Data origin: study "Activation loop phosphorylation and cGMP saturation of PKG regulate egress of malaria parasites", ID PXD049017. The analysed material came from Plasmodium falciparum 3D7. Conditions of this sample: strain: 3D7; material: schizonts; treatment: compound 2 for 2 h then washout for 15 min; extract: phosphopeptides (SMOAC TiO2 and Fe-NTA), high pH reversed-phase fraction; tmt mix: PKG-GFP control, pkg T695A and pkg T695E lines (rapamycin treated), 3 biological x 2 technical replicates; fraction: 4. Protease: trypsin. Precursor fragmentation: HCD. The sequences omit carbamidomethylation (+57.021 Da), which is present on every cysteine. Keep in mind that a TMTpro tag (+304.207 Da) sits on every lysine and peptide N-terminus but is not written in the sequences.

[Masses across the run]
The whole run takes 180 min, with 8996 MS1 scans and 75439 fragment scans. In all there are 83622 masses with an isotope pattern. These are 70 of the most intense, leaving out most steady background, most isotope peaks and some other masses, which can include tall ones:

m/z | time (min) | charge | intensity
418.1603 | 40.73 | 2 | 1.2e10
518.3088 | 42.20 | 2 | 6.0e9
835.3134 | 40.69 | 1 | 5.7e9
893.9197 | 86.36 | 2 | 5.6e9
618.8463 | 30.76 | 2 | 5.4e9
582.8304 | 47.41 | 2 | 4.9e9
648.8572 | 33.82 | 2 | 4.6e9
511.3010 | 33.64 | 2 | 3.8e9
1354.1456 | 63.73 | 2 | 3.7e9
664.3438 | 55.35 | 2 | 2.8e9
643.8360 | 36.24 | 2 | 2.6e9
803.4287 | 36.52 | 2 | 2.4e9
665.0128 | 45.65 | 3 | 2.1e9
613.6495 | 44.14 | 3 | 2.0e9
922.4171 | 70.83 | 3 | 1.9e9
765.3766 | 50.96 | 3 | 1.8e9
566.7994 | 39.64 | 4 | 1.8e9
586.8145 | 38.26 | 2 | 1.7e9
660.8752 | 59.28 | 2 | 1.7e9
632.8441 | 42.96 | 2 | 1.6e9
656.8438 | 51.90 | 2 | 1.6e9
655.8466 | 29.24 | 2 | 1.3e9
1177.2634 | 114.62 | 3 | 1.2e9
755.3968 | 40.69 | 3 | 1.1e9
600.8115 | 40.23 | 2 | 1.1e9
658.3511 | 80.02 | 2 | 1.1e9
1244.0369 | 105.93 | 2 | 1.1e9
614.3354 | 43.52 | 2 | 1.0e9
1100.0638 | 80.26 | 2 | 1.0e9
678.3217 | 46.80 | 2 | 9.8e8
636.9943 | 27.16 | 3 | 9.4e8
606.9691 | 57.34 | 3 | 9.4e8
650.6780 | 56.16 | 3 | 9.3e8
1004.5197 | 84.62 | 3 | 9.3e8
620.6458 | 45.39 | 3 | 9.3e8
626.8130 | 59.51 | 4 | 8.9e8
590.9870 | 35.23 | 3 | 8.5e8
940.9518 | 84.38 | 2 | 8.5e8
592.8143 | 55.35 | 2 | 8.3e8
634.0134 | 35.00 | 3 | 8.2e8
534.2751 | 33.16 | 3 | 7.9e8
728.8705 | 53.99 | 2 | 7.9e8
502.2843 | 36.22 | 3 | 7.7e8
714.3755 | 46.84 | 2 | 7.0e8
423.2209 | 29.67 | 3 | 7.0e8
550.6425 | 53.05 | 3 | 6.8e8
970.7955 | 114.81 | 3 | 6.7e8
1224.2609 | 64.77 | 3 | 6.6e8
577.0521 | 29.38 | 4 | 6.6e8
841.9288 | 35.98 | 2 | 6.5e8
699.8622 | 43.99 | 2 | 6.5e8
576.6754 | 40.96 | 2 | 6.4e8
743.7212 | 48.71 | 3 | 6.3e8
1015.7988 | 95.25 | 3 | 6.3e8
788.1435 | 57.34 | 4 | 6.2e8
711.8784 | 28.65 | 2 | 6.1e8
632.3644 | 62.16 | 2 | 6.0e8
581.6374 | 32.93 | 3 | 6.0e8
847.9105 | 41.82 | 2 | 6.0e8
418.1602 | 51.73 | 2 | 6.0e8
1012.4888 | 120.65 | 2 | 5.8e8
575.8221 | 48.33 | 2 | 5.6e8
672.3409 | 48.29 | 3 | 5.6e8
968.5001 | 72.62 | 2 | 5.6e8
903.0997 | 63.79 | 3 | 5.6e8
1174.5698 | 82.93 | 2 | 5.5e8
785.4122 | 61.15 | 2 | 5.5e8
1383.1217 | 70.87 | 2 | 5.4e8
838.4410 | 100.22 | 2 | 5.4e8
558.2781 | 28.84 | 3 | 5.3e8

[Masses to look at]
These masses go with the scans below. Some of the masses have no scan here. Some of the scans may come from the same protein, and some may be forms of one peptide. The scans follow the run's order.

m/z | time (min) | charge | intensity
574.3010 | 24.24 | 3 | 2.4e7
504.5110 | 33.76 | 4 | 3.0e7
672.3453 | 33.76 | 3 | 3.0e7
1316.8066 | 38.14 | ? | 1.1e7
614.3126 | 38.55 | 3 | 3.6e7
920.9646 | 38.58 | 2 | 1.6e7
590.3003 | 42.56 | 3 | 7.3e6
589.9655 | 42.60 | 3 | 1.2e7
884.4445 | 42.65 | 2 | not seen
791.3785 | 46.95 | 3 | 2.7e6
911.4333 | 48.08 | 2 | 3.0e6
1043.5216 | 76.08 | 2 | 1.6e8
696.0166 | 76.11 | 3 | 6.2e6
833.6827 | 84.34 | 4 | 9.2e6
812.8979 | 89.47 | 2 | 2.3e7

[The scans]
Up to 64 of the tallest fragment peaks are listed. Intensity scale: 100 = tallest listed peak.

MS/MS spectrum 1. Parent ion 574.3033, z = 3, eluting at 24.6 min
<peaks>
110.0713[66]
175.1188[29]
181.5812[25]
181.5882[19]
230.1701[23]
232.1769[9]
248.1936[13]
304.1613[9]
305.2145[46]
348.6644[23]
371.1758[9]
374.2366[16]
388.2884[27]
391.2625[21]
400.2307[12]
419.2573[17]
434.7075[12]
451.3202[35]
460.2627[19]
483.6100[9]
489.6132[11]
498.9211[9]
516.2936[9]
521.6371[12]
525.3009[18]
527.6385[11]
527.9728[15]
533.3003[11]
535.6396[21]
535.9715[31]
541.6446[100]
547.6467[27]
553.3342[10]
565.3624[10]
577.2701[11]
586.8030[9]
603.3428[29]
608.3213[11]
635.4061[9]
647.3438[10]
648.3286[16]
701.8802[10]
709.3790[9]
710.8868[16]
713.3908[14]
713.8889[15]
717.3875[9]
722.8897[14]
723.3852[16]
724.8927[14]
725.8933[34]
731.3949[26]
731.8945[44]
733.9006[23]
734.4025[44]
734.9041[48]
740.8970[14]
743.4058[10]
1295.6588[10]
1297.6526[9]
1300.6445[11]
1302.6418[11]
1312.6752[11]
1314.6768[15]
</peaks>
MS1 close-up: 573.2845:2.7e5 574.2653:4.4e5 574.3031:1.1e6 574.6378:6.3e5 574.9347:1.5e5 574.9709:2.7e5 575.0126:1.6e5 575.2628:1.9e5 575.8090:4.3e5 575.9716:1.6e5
Candidate: no reliable match

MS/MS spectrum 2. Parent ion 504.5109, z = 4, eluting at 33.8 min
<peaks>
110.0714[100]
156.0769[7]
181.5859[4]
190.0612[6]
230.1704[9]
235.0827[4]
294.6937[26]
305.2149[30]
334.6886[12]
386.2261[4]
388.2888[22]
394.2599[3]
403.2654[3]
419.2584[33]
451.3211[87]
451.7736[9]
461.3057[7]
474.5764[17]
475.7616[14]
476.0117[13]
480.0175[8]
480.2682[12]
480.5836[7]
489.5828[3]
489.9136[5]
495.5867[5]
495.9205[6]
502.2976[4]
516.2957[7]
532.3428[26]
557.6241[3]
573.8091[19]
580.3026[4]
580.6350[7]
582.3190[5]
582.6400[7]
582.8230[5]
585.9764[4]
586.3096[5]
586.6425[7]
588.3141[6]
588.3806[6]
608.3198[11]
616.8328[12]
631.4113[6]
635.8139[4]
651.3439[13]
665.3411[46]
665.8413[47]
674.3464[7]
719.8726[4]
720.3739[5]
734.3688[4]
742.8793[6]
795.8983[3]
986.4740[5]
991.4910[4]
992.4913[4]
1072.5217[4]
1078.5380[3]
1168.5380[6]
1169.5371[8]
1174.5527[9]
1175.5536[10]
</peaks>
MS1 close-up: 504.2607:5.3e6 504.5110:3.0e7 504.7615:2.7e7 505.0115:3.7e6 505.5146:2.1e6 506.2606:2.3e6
Candidate: NIVRDEDS[Phospho]NHK - firm, 99%
Protein: Phosphatidylinositol 4-phosphate 5-kinase (PIP5K, Q8I239)
Marked peaks:
imm. H 110.0714
y(2)(2+) 294.6937
intact tag 305.2149
y(4)-98(2+) 386.2261
b(4)(2+) 394.2599
b(1) 419.2584
y(1) 451.3211
b(5)(2+) 451.7736
precursor-98(4+) 480.0175
precursor-98(4+) M+1 480.2682
b(6)(2+) 516.2957
b(2) 532.3428
b(7)(2+) 573.8091
y(2) 588.3806
b(8)-98(2+) 608.3198
b(3) 631.4113
b(9)-98(2+) 665.3411
b(9)-98(2+) M+1 665.8413

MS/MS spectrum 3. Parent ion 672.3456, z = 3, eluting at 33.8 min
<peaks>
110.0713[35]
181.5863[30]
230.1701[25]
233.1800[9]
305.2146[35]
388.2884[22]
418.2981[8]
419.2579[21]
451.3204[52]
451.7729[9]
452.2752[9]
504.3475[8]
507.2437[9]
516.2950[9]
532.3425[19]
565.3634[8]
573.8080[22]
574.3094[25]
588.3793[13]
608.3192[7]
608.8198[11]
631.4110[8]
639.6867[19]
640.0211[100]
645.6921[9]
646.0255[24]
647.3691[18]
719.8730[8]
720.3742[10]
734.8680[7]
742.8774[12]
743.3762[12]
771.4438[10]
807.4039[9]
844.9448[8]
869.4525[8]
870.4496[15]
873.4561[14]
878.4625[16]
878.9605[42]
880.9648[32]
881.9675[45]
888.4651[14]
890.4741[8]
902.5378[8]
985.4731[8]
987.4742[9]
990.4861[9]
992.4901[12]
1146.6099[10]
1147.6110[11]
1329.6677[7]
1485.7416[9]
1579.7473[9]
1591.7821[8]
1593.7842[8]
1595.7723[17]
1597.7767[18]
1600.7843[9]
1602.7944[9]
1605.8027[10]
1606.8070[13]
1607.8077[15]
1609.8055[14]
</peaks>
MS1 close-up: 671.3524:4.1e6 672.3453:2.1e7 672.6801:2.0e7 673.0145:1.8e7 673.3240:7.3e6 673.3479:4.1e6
The same neutral mass as scan 2, in a different charge state and at about the same time. Recurring here: scan 2's b(1), b(2), b(3), b(5)(2+), b(6)(2+), b(7)(2+), y(1) and y(2).
Candidate: NIVRDEDS[Phospho]NHK - firm, 99%
Protein: Phosphatidylinositol 4-phosphate 5-kinase (PIP5K, Q8I239)
Marked peaks:
imm. H 110.0713
intact tag 305.2146
b(1) 419.2579
y(1) 451.3204
b(5)(2+) 451.7729
b(5)(2+) M+1 452.2752
a(2) 504.3475
b(6)(2+) 516.2950
b(2) 532.3425
b(7)(2+) 573.8080
b(7)(2+) M+1 574.3094
y(2) 588.3793
b(8)-98(2+) 608.3192
b(3) 631.4110
precursor-98(3+) 639.6867
y(4)-98 771.4438
b(5) 902.5378
b(7) 1146.6099
b(7) M+1 1147.6110
b(9)-98 1329.6677
y(10)-17 1579.7473

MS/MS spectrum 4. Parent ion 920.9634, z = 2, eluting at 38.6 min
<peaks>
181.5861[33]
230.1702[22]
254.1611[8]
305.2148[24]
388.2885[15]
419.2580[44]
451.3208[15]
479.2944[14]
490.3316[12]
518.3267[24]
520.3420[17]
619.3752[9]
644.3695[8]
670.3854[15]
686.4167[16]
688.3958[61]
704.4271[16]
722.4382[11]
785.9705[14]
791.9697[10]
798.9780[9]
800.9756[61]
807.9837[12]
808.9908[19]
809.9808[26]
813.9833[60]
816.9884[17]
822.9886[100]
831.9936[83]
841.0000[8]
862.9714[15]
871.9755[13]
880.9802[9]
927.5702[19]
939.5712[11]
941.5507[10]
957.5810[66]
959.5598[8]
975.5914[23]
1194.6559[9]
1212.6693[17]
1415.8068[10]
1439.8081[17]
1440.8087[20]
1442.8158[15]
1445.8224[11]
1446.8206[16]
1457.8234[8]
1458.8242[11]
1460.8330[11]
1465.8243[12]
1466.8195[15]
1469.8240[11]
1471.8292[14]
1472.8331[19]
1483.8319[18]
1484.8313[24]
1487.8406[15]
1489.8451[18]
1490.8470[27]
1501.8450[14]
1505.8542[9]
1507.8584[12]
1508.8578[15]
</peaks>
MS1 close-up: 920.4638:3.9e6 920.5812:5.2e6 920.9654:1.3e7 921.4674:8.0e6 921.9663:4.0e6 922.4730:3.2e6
Candidate: NVTS[Phospho]PRPSS[Phospho]K - good, 90%; alternatively NVTS[Phospho]PRPS[Phospho]SK - speculative, 5%
Protein: Phosphatidylinositol 4-phosphate 5-kinase (PIP5K, Q8I239)
Marked peaks (top candidate):
intact tag 305.2148
b(1) 419.2580
y(1) 451.3208
y(6)-98(2+) 479.2944
a(2) 490.3316
b(2) 518.3267
y(2)-98 520.3420
b(3) 619.3752
b(4)-98 688.3958
y(4)-98 704.4271
precursor-98(2+) 871.9755
b(6)-98 941.5507
y(6)-98 957.5810

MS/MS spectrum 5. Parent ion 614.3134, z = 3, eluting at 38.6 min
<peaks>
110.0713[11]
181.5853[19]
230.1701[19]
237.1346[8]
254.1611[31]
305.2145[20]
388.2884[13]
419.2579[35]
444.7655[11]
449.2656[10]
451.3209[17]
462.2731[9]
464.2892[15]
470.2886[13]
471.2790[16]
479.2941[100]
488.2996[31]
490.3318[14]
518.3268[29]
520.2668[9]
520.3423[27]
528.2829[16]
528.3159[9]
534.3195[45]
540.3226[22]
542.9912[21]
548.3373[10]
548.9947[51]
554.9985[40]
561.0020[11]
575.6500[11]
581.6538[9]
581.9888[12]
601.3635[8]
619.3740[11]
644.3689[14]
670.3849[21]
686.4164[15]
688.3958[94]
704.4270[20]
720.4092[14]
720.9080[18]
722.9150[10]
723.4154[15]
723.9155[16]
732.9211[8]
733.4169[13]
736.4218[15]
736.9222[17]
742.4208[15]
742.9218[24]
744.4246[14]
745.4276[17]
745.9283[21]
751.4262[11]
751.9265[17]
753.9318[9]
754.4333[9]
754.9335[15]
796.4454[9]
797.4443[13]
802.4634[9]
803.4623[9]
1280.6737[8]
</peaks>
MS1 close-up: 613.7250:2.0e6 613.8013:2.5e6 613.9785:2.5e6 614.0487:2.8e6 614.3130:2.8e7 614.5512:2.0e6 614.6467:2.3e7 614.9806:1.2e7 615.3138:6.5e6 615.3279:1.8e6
Same neutral mass as scan 4, in a different charge state and at about the same time. The peaks in common include that scan's b(1), b(2), b(3) and y(1).
Candidate: NVTS[Phospho]PRPSS[Phospho]K - good, 90%; alternatively NVTS[Phospho]PRPS[Phospho]SK - speculative, 5%
Protein: Phosphatidylinositol 4-phosphate 5-kinase (PIP5K, Q8I239)
Marked peaks (top candidate):
intact tag 305.2145
b(1) 419.2579
y(1) 451.3209
b(6)-98(2+) 471.2790
y(6)-98(2+) 479.2941
a(2) 490.3318
b(2) 518.3268
b(6)(2+) 520.2668
y(2)-98 520.3423
y(6)(2+) 528.2829
precursor-98(3+) 581.6538
precursor-98(3+) M+1 581.9888
b(3)-18 601.3635
b(3) 619.3740
b(4)-98 688.3958
y(4)-98 704.4270

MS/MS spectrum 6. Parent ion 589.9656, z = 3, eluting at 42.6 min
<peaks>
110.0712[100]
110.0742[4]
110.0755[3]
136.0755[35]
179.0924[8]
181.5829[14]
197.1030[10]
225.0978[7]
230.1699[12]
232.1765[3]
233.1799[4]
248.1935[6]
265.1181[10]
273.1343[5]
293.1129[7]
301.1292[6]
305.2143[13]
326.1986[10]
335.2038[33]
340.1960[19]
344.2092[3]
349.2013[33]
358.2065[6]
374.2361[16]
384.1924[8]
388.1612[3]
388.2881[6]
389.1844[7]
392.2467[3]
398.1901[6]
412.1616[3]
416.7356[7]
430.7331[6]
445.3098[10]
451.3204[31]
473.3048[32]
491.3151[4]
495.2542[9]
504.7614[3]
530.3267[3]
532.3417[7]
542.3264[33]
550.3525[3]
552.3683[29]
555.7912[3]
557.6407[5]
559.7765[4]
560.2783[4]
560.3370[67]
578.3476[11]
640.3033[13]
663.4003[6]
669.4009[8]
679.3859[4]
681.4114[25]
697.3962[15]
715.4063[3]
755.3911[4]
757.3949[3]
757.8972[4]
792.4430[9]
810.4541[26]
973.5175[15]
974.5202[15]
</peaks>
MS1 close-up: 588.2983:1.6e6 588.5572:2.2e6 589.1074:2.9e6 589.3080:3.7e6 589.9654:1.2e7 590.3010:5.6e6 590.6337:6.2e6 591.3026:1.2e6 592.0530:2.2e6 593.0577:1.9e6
Candidate: SVS[Phospho]HYEETK - fair, 65%; alternatively S[Phospho]VSHYEETK - speculative, 35%
Protein: Uncharacterized protein (PF3D7_0212500, O96205)
Marked peaks (top candidate):
imm. H 110.0712
imm. Y 136.0755
int(YE-28) 265.1181
int(HY-28) 273.1343
int(YE) 293.1129
int(HY) 301.1292
intact tag 305.2143
b(4)-98(2+) 349.2013
b(4)-18(2+) 389.1844
b(1) 392.2467
b(4)(2+) 398.1901
b(5)-98(2+) 430.7331
y(1) 451.3204
b(2)-18 473.3048
b(2) 491.3151
b(6)-98(2+) 495.2542
y(2) 552.3683
y(6)(2+) 555.7912
b(7)-98(2+) 559.7765
b(7)-98(2+) M+1 560.2783
b(3)-98 560.3370
b(3)-18 640.3033
y(3)-18 663.4003
y(3) 681.4114
b(4)-98 697.3962
y(4)-18 792.4430
y(4) 810.4541
y(5) 973.5175
y(5) M+1 974.5202

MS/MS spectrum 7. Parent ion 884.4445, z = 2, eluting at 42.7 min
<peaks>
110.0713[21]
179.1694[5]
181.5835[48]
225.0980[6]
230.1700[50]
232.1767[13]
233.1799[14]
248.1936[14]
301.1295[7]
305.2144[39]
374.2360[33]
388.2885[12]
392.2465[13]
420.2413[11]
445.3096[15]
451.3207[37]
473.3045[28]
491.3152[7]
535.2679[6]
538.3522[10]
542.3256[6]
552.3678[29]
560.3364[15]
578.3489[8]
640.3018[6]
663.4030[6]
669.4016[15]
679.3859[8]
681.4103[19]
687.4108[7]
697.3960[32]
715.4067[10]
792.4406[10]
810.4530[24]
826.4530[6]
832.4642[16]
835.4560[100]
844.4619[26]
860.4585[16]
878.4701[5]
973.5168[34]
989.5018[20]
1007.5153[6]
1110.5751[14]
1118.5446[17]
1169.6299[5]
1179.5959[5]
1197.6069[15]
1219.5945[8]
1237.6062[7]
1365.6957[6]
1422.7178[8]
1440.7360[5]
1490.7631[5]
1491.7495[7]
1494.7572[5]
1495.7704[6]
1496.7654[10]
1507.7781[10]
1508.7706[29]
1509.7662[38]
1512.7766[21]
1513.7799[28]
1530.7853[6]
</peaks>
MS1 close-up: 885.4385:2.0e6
Candidate: SVS[Phospho]HYEETK - good, 90%; alternatively S[Phospho]VSHYEETK - speculative, 5%
Protein: Uncharacterized protein (PF3D7_0212500, O96205)
Marked peaks (top candidate):
imm. H 110.0713
int(HY) 301.1295
intact tag 305.2144
b(1) 392.2465
y(1) 451.3207
b(2)-18 473.3045
b(2) 491.3152
y(2) 552.3678
b(3)-98 560.3364
b(3)-18 640.3018
y(3)-18 663.4030
y(3) 681.4103
b(4)-98 697.3960
y(4)-18 792.4406
y(4) 810.4530
precursor-98(2+) 835.4560
b(5)-98 860.4585
y(5) 973.5168
b(6)-98 989.5018
y(6) 1110.5751
b(7)-98 1118.5446
y(7)-98 1179.5959
b(8)-98 1219.5945

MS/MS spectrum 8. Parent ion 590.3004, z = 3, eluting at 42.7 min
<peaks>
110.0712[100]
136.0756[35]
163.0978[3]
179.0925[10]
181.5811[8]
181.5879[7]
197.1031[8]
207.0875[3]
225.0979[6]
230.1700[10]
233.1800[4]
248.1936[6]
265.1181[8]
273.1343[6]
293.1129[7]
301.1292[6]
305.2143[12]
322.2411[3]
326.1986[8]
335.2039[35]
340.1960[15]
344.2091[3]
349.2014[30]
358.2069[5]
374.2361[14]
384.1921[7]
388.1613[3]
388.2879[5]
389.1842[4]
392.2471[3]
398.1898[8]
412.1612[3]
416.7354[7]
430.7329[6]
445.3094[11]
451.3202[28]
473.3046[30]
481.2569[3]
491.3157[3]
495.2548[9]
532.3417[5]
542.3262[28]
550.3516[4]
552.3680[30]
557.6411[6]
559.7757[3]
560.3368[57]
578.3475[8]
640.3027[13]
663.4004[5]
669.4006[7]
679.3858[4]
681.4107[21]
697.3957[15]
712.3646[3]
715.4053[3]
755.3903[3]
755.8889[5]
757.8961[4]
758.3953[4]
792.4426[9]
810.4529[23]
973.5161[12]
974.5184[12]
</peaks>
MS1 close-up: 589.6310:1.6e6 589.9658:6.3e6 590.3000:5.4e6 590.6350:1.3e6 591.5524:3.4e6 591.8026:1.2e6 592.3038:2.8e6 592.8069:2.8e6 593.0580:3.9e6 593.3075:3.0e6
Candidate: SVS[Phospho]HYEETK with an M+1 precursor - tentative, 60%; alternatively S[Phospho]VSHYEETK with an M+1 precursor - speculative, 35%
Protein: Uncharacterized protein (PF3D7_0212500, O96205)
Marked peaks (top candidate):
imm. H 110.0712
imm. Y 136.0756
int(YE-28) 265.1181
int(HY-28) 273.1343
int(YE) 293.1129
int(HY) 301.1292
intact tag 305.2143
b(4)-98(2+) 349.2014
b(4)-18(2+) 389.1842
b(1) 392.2471
b(4)(2+) 398.1898
b(5)-98(2+) 430.7329
y(1) 451.3202
b(2)-18 473.3046
b(2) 491.3157
b(6)-98(2+) 495.2548
y(2) 552.3680
b(7)-98(2+) 559.7757
b(3)-98 560.3368
b(3)-18 640.3027
y(3)-18 663.4004
y(3) 681.4107
b(4)-98 697.3957
y(4)-18 792.4426
y(4) 810.4529
y(5) 973.5161
y(5) M+1 974.5184

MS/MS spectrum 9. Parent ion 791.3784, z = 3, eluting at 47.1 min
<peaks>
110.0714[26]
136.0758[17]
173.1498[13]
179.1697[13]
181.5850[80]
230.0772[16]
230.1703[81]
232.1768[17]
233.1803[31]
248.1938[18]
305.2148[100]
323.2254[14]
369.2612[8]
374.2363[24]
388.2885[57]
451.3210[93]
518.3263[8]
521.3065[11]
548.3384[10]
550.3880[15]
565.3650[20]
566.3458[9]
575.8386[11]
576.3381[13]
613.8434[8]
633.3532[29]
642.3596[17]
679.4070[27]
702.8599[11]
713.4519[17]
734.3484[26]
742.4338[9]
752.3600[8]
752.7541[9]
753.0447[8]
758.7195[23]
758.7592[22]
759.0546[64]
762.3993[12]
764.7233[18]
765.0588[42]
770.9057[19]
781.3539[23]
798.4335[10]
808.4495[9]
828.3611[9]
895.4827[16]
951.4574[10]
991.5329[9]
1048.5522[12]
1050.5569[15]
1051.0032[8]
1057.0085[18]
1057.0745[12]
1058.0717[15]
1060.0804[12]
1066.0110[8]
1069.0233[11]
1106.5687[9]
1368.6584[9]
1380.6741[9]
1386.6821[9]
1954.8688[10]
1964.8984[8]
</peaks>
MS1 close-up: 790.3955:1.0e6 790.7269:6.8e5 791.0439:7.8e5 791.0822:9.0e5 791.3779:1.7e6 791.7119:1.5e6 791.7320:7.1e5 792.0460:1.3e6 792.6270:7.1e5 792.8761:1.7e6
Candidate: S[Phospho]MNDQGEQRNDYVK - good, 90%
Protein: Uncharacterized protein (PF3D7_0913600, Q8I316)
Marked peaks:
imm. Y 136.0758
intact tag 305.2148
y(1) 451.3210
y(2) 550.3880
y(7)(2+) 613.8434
y(3) 713.4519
b(4)-98 734.3484
precursor-98(3+) 758.7195
y(10)-17(2+) 762.3993
y(10)(2+) 770.9057
b(11)-98(2+) 781.3539

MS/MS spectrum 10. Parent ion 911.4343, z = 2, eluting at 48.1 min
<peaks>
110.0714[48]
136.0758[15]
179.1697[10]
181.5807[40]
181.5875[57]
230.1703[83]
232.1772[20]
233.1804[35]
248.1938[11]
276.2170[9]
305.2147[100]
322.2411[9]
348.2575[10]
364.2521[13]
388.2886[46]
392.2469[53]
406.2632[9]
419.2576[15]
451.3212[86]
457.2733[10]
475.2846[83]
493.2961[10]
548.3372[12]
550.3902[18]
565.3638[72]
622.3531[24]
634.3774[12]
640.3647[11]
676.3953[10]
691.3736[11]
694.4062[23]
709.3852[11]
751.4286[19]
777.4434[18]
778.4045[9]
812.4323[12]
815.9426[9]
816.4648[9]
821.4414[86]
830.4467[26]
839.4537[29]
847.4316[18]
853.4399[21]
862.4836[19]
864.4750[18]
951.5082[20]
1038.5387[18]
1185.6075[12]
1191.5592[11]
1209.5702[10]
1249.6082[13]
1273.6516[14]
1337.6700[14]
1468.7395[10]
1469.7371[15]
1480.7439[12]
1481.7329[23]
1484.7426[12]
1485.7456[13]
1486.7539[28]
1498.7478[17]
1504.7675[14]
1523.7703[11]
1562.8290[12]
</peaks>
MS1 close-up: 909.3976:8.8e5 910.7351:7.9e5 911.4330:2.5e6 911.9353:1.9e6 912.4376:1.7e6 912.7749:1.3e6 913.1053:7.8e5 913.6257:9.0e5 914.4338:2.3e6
Candidate: STFS[Phospho]SSM[Oxidation]ENK - tentative, 60%; alternatively STFSS[Phospho]SM[Oxidation]ENK - speculative, 25%; alternatively STFSSS[Phospho]M[Oxidation]ENK - speculative, 5%
Protein: Phosphatidylinositol 4-phosphate 5-kinase (PIP5K, Q8I239)
Marked peaks (top candidate):
intact tag 305.2147
a(1) 364.2521
b(1) 392.2469
y(1) 451.3212
b(2)-18 475.2846
b(2) 493.2961
y(2)-17 548.3372
y(2) 565.3638
b(3)-18 622.3531
b(3) 640.3647
y(3)-18 676.3953
y(3) 694.4062
b(4)-98 709.3852
y(4)-64 777.4434
y(5)-64 864.4750
y(6)-64 951.5082

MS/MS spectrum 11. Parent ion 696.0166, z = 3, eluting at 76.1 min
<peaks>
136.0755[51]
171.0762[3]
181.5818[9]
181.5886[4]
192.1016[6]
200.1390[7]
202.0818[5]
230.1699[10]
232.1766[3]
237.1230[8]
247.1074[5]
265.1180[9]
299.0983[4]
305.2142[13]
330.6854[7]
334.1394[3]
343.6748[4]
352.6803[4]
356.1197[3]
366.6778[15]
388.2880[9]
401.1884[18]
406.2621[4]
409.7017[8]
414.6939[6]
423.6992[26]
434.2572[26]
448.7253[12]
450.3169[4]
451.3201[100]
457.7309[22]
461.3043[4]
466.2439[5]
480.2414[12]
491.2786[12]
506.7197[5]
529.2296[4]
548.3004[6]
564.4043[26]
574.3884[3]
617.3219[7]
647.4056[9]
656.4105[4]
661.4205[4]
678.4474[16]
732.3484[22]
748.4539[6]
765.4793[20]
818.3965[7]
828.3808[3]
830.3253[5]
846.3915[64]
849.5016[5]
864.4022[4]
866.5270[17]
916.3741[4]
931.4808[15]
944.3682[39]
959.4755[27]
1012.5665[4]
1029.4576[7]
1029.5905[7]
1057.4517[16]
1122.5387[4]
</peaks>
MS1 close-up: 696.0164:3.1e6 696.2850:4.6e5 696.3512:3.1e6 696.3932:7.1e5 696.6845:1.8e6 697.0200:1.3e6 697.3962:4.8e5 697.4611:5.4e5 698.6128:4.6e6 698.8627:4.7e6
Candidate: EGGS[Phospho]DNIYTSNIK - firm, 99%
Protein: Uncharacterized protein (PF3D7_0212500, O96205)
Marked peaks:
imm. Y 136.0755
int(SN) 202.0818
int(YT-28) 237.1230
int(YT-18) 247.1074
int(YT) 265.1180
intact tag 305.2142
a(1) 406.2621
b(1) 434.2572
y(1) 451.3201
b(2) 491.2786
b(3) 548.3004
y(2) 564.4043
b(4)-98 617.3219
y(3)-17 661.4205
y(3) 678.4474
b(5)-98 732.3484
y(4)-17 748.4539
y(4) 765.4793
b(5) 830.3253
b(6)-98 846.3915
y(5)-17 849.5016
y(5) 866.5270
a(6) 916.3741
b(6) 944.3682
b(7)-98 959.4755
y(6)-17 1012.5665
a(7) 1029.4576
y(6) 1029.5905
b(7) 1057.4517
b(8)-98 1122.5387

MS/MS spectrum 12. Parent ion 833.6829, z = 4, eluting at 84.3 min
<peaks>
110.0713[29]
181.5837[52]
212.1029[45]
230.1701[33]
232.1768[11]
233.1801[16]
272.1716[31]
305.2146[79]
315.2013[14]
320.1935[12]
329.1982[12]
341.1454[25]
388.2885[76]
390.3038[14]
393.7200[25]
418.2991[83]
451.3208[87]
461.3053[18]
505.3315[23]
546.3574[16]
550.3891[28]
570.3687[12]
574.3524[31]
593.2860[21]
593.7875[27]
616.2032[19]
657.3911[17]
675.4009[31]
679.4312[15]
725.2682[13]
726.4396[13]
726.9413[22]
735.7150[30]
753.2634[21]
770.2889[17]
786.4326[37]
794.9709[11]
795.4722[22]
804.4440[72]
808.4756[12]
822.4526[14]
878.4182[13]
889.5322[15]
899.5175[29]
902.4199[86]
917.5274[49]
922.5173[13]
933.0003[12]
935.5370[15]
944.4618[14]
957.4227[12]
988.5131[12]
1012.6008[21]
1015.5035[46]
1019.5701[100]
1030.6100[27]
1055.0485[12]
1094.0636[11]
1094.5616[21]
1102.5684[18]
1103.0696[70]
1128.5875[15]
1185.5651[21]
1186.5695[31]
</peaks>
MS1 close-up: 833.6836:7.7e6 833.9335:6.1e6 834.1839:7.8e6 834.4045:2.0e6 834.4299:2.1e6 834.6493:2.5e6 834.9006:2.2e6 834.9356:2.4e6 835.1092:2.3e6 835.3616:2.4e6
Candidate: LSS[Phospho]TELIPNECDHKPNEEVK - fair, 80%; alternatively LSST[Phospho]ELIPNECDHKPNEEVK - speculative, 15%
Protein: Phosphatidylinositol 4-phosphate 5-kinase (PIP5K, Q8I239)
Marked peaks (top candidate):
imm. H 110.0713
int(PN) 212.1029
intact tag 305.2146
int(PNE) 341.1454
a(1) 390.3038
b(1) 418.2991
y(1) 451.3208
b(2) 505.3315
y(2) 550.3891
int(HK) 570.3687
b(3)-98 574.3524
int(PNECD) 616.2032
b(4)-98 675.4009
y(3) 679.4312
y(7)(2+) 726.4396
y(7)(2+) M+1 726.9413
int(PNECDH) 753.2634
y(8)(2+) 794.9709
b(5)-98 804.4440
y(4) 808.4756
b(5) 902.4199
b(6)-98 917.5274
y(5) 922.5173
y(11)-17(2+) 988.5131
b(6) 1015.5035
y(6) 1019.5701
b(7)-98 1030.6100
y(13)-17(2+) 1094.0636
y(13)-17(2+) M+1 1094.5616
y(13)(2+) 1102.5684
b(7) 1128.5875

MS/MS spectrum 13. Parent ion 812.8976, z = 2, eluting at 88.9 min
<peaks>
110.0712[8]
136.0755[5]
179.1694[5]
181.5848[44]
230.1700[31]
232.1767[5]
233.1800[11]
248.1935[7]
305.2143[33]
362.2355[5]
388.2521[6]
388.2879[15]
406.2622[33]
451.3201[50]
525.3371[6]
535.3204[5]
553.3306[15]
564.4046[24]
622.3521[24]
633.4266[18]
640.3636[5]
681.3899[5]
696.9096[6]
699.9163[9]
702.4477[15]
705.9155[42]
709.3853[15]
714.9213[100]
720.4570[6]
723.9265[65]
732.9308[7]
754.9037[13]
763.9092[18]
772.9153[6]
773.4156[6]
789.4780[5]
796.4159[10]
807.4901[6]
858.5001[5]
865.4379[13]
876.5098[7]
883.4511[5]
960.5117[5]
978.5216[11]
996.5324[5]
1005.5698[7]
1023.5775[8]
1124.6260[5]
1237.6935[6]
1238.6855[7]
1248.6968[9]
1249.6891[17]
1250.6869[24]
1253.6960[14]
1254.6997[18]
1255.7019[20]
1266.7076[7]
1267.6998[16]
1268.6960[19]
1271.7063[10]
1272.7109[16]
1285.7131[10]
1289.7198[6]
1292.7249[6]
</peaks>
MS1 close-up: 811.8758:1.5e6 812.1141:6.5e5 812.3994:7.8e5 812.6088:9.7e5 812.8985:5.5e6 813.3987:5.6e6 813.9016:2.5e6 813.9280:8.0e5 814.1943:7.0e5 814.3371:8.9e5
Candidate: TFS[Phospho]SSS[Phospho]LK - fair, 70%; alternatively TFSS[Phospho]SS[Phospho]LK - speculative, 25%
Protein: Phosphatidylinositol 4-phosphate 5-kinase (PIP5K, Q8I239)
Marked peaks (top candidate):
intact tag 305.2143
b(1) 406.2622
y(1) 451.3201
a(2) 525.3371
b(2)-18 535.3204
b(2) 553.3306
y(2) 564.4046
b(3)-98 622.3521
y(3)-98 633.4266
b(4)-98 709.3853
y(4)-98 720.4570
precursor-98(2+) 763.9092
b(5)-98 796.4159
y(5)-98 807.4901

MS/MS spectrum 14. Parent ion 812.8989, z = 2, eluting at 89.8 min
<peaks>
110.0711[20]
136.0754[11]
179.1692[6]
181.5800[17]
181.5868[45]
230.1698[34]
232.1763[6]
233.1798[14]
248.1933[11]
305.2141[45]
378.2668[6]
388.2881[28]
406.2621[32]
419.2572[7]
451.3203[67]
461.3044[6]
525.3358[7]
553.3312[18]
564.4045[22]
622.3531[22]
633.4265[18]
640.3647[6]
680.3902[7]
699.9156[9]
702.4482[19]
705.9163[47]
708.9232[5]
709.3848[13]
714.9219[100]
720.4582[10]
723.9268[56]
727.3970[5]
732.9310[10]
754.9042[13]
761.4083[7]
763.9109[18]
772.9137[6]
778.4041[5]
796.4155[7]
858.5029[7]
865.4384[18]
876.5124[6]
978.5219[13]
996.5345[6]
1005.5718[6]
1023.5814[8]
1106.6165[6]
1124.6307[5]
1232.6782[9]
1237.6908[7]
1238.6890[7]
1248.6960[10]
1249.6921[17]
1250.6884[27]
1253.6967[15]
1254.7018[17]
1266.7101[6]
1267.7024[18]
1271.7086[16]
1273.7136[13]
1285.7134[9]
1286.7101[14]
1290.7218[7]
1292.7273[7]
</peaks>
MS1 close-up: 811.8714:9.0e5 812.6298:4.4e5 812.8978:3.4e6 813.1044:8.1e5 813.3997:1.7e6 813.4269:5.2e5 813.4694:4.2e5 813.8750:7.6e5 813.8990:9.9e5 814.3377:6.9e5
Candidate: TFSS[Phospho]SS[Phospho]LK - tentative, 60%; alternatively TFSSS[Phospho]S[Phospho]LK - speculative, 35%; alternatively TFS[Phospho]SSS[Phospho]LK - speculative, 5%
Protein: Phosphatidylinositol 4-phosphate 5-kinase (PIP5K, Q8I239)
Marked peaks (top candidate):
intact tag 305.2141
a(1) 378.2668
b(1) 406.2621
y(1) 451.3203
a(2) 525.3358
b(2) 553.3312
y(2) 564.4045
b(3)-18 622.3531
y(3)-98 633.4265
b(3) 640.3647
b(4)-98 709.3848
y(4)-98 720.4582
precursor-98(2+) 763.9109
b(5)-98 796.4155

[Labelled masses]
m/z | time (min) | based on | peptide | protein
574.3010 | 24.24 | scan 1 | unassigned | -
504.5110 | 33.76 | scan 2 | NIVRDEDS[Phospho]NHK | PIP5K
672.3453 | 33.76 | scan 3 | NIVRDEDS[Phospho]NHK | PIP5K
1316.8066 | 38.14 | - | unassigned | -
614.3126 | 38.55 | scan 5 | NVTS[Phospho]PRPSS[Phospho]K (site uncertain) | PIP5K
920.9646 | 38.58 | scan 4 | NVTS[Phospho]PRPSS[Phospho]K (site uncertain) | PIP5K
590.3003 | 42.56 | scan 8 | SVS[Phospho]HYEETK with an M+1 precursor (site uncertain) | Uncharacterized protein (O96205)
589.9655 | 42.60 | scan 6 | SVS[Phospho]HYEETK (site uncertain) | Uncharacterized protein (O96205)
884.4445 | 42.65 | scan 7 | SVS[Phospho]HYEETK (site uncertain) | Uncharacterized protein (O96205)
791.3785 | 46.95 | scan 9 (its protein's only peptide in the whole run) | S[Phospho]MNDQGEQRNDYVK | Uncharacterized protein (Q8I316) (rests on one peptide)
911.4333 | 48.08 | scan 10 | STFS[Phospho]SSM[Oxidation]ENK (site uncertain) | PIP5K
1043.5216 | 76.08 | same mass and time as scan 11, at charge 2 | EGGS[Phospho]DNIYTSNIK | Uncharacterized protein (O96205)
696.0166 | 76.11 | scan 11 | EGGS[Phospho]DNIYTSNIK | Uncharacterized protein (O96205)
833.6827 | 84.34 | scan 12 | LSS[Phospho]TELIPNECDHKPNEEVK (site uncertain) | PIP5K
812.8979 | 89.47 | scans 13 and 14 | TFS[Phospho]SSS[Phospho]LK (site uncertain) | PIP5K

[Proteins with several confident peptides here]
- Scans 2, 3, 4, 5, 10, 12, 13 and 14: 5 peptides of Phosphatidylinositol 4-phosphate 5-kinase (PIP5K, Q8I239). These scans cover residues 453-462, 489-508, 649-659, 698-705 and 791-800 of its 1710 residues.
- Scans 6, 7, 8 and 11: 2 peptides of Uncharacterized protein (PF3D7_0212500, O96205). These scans cover residues 3169-3181 and 3628-3636 of its 3990 residues.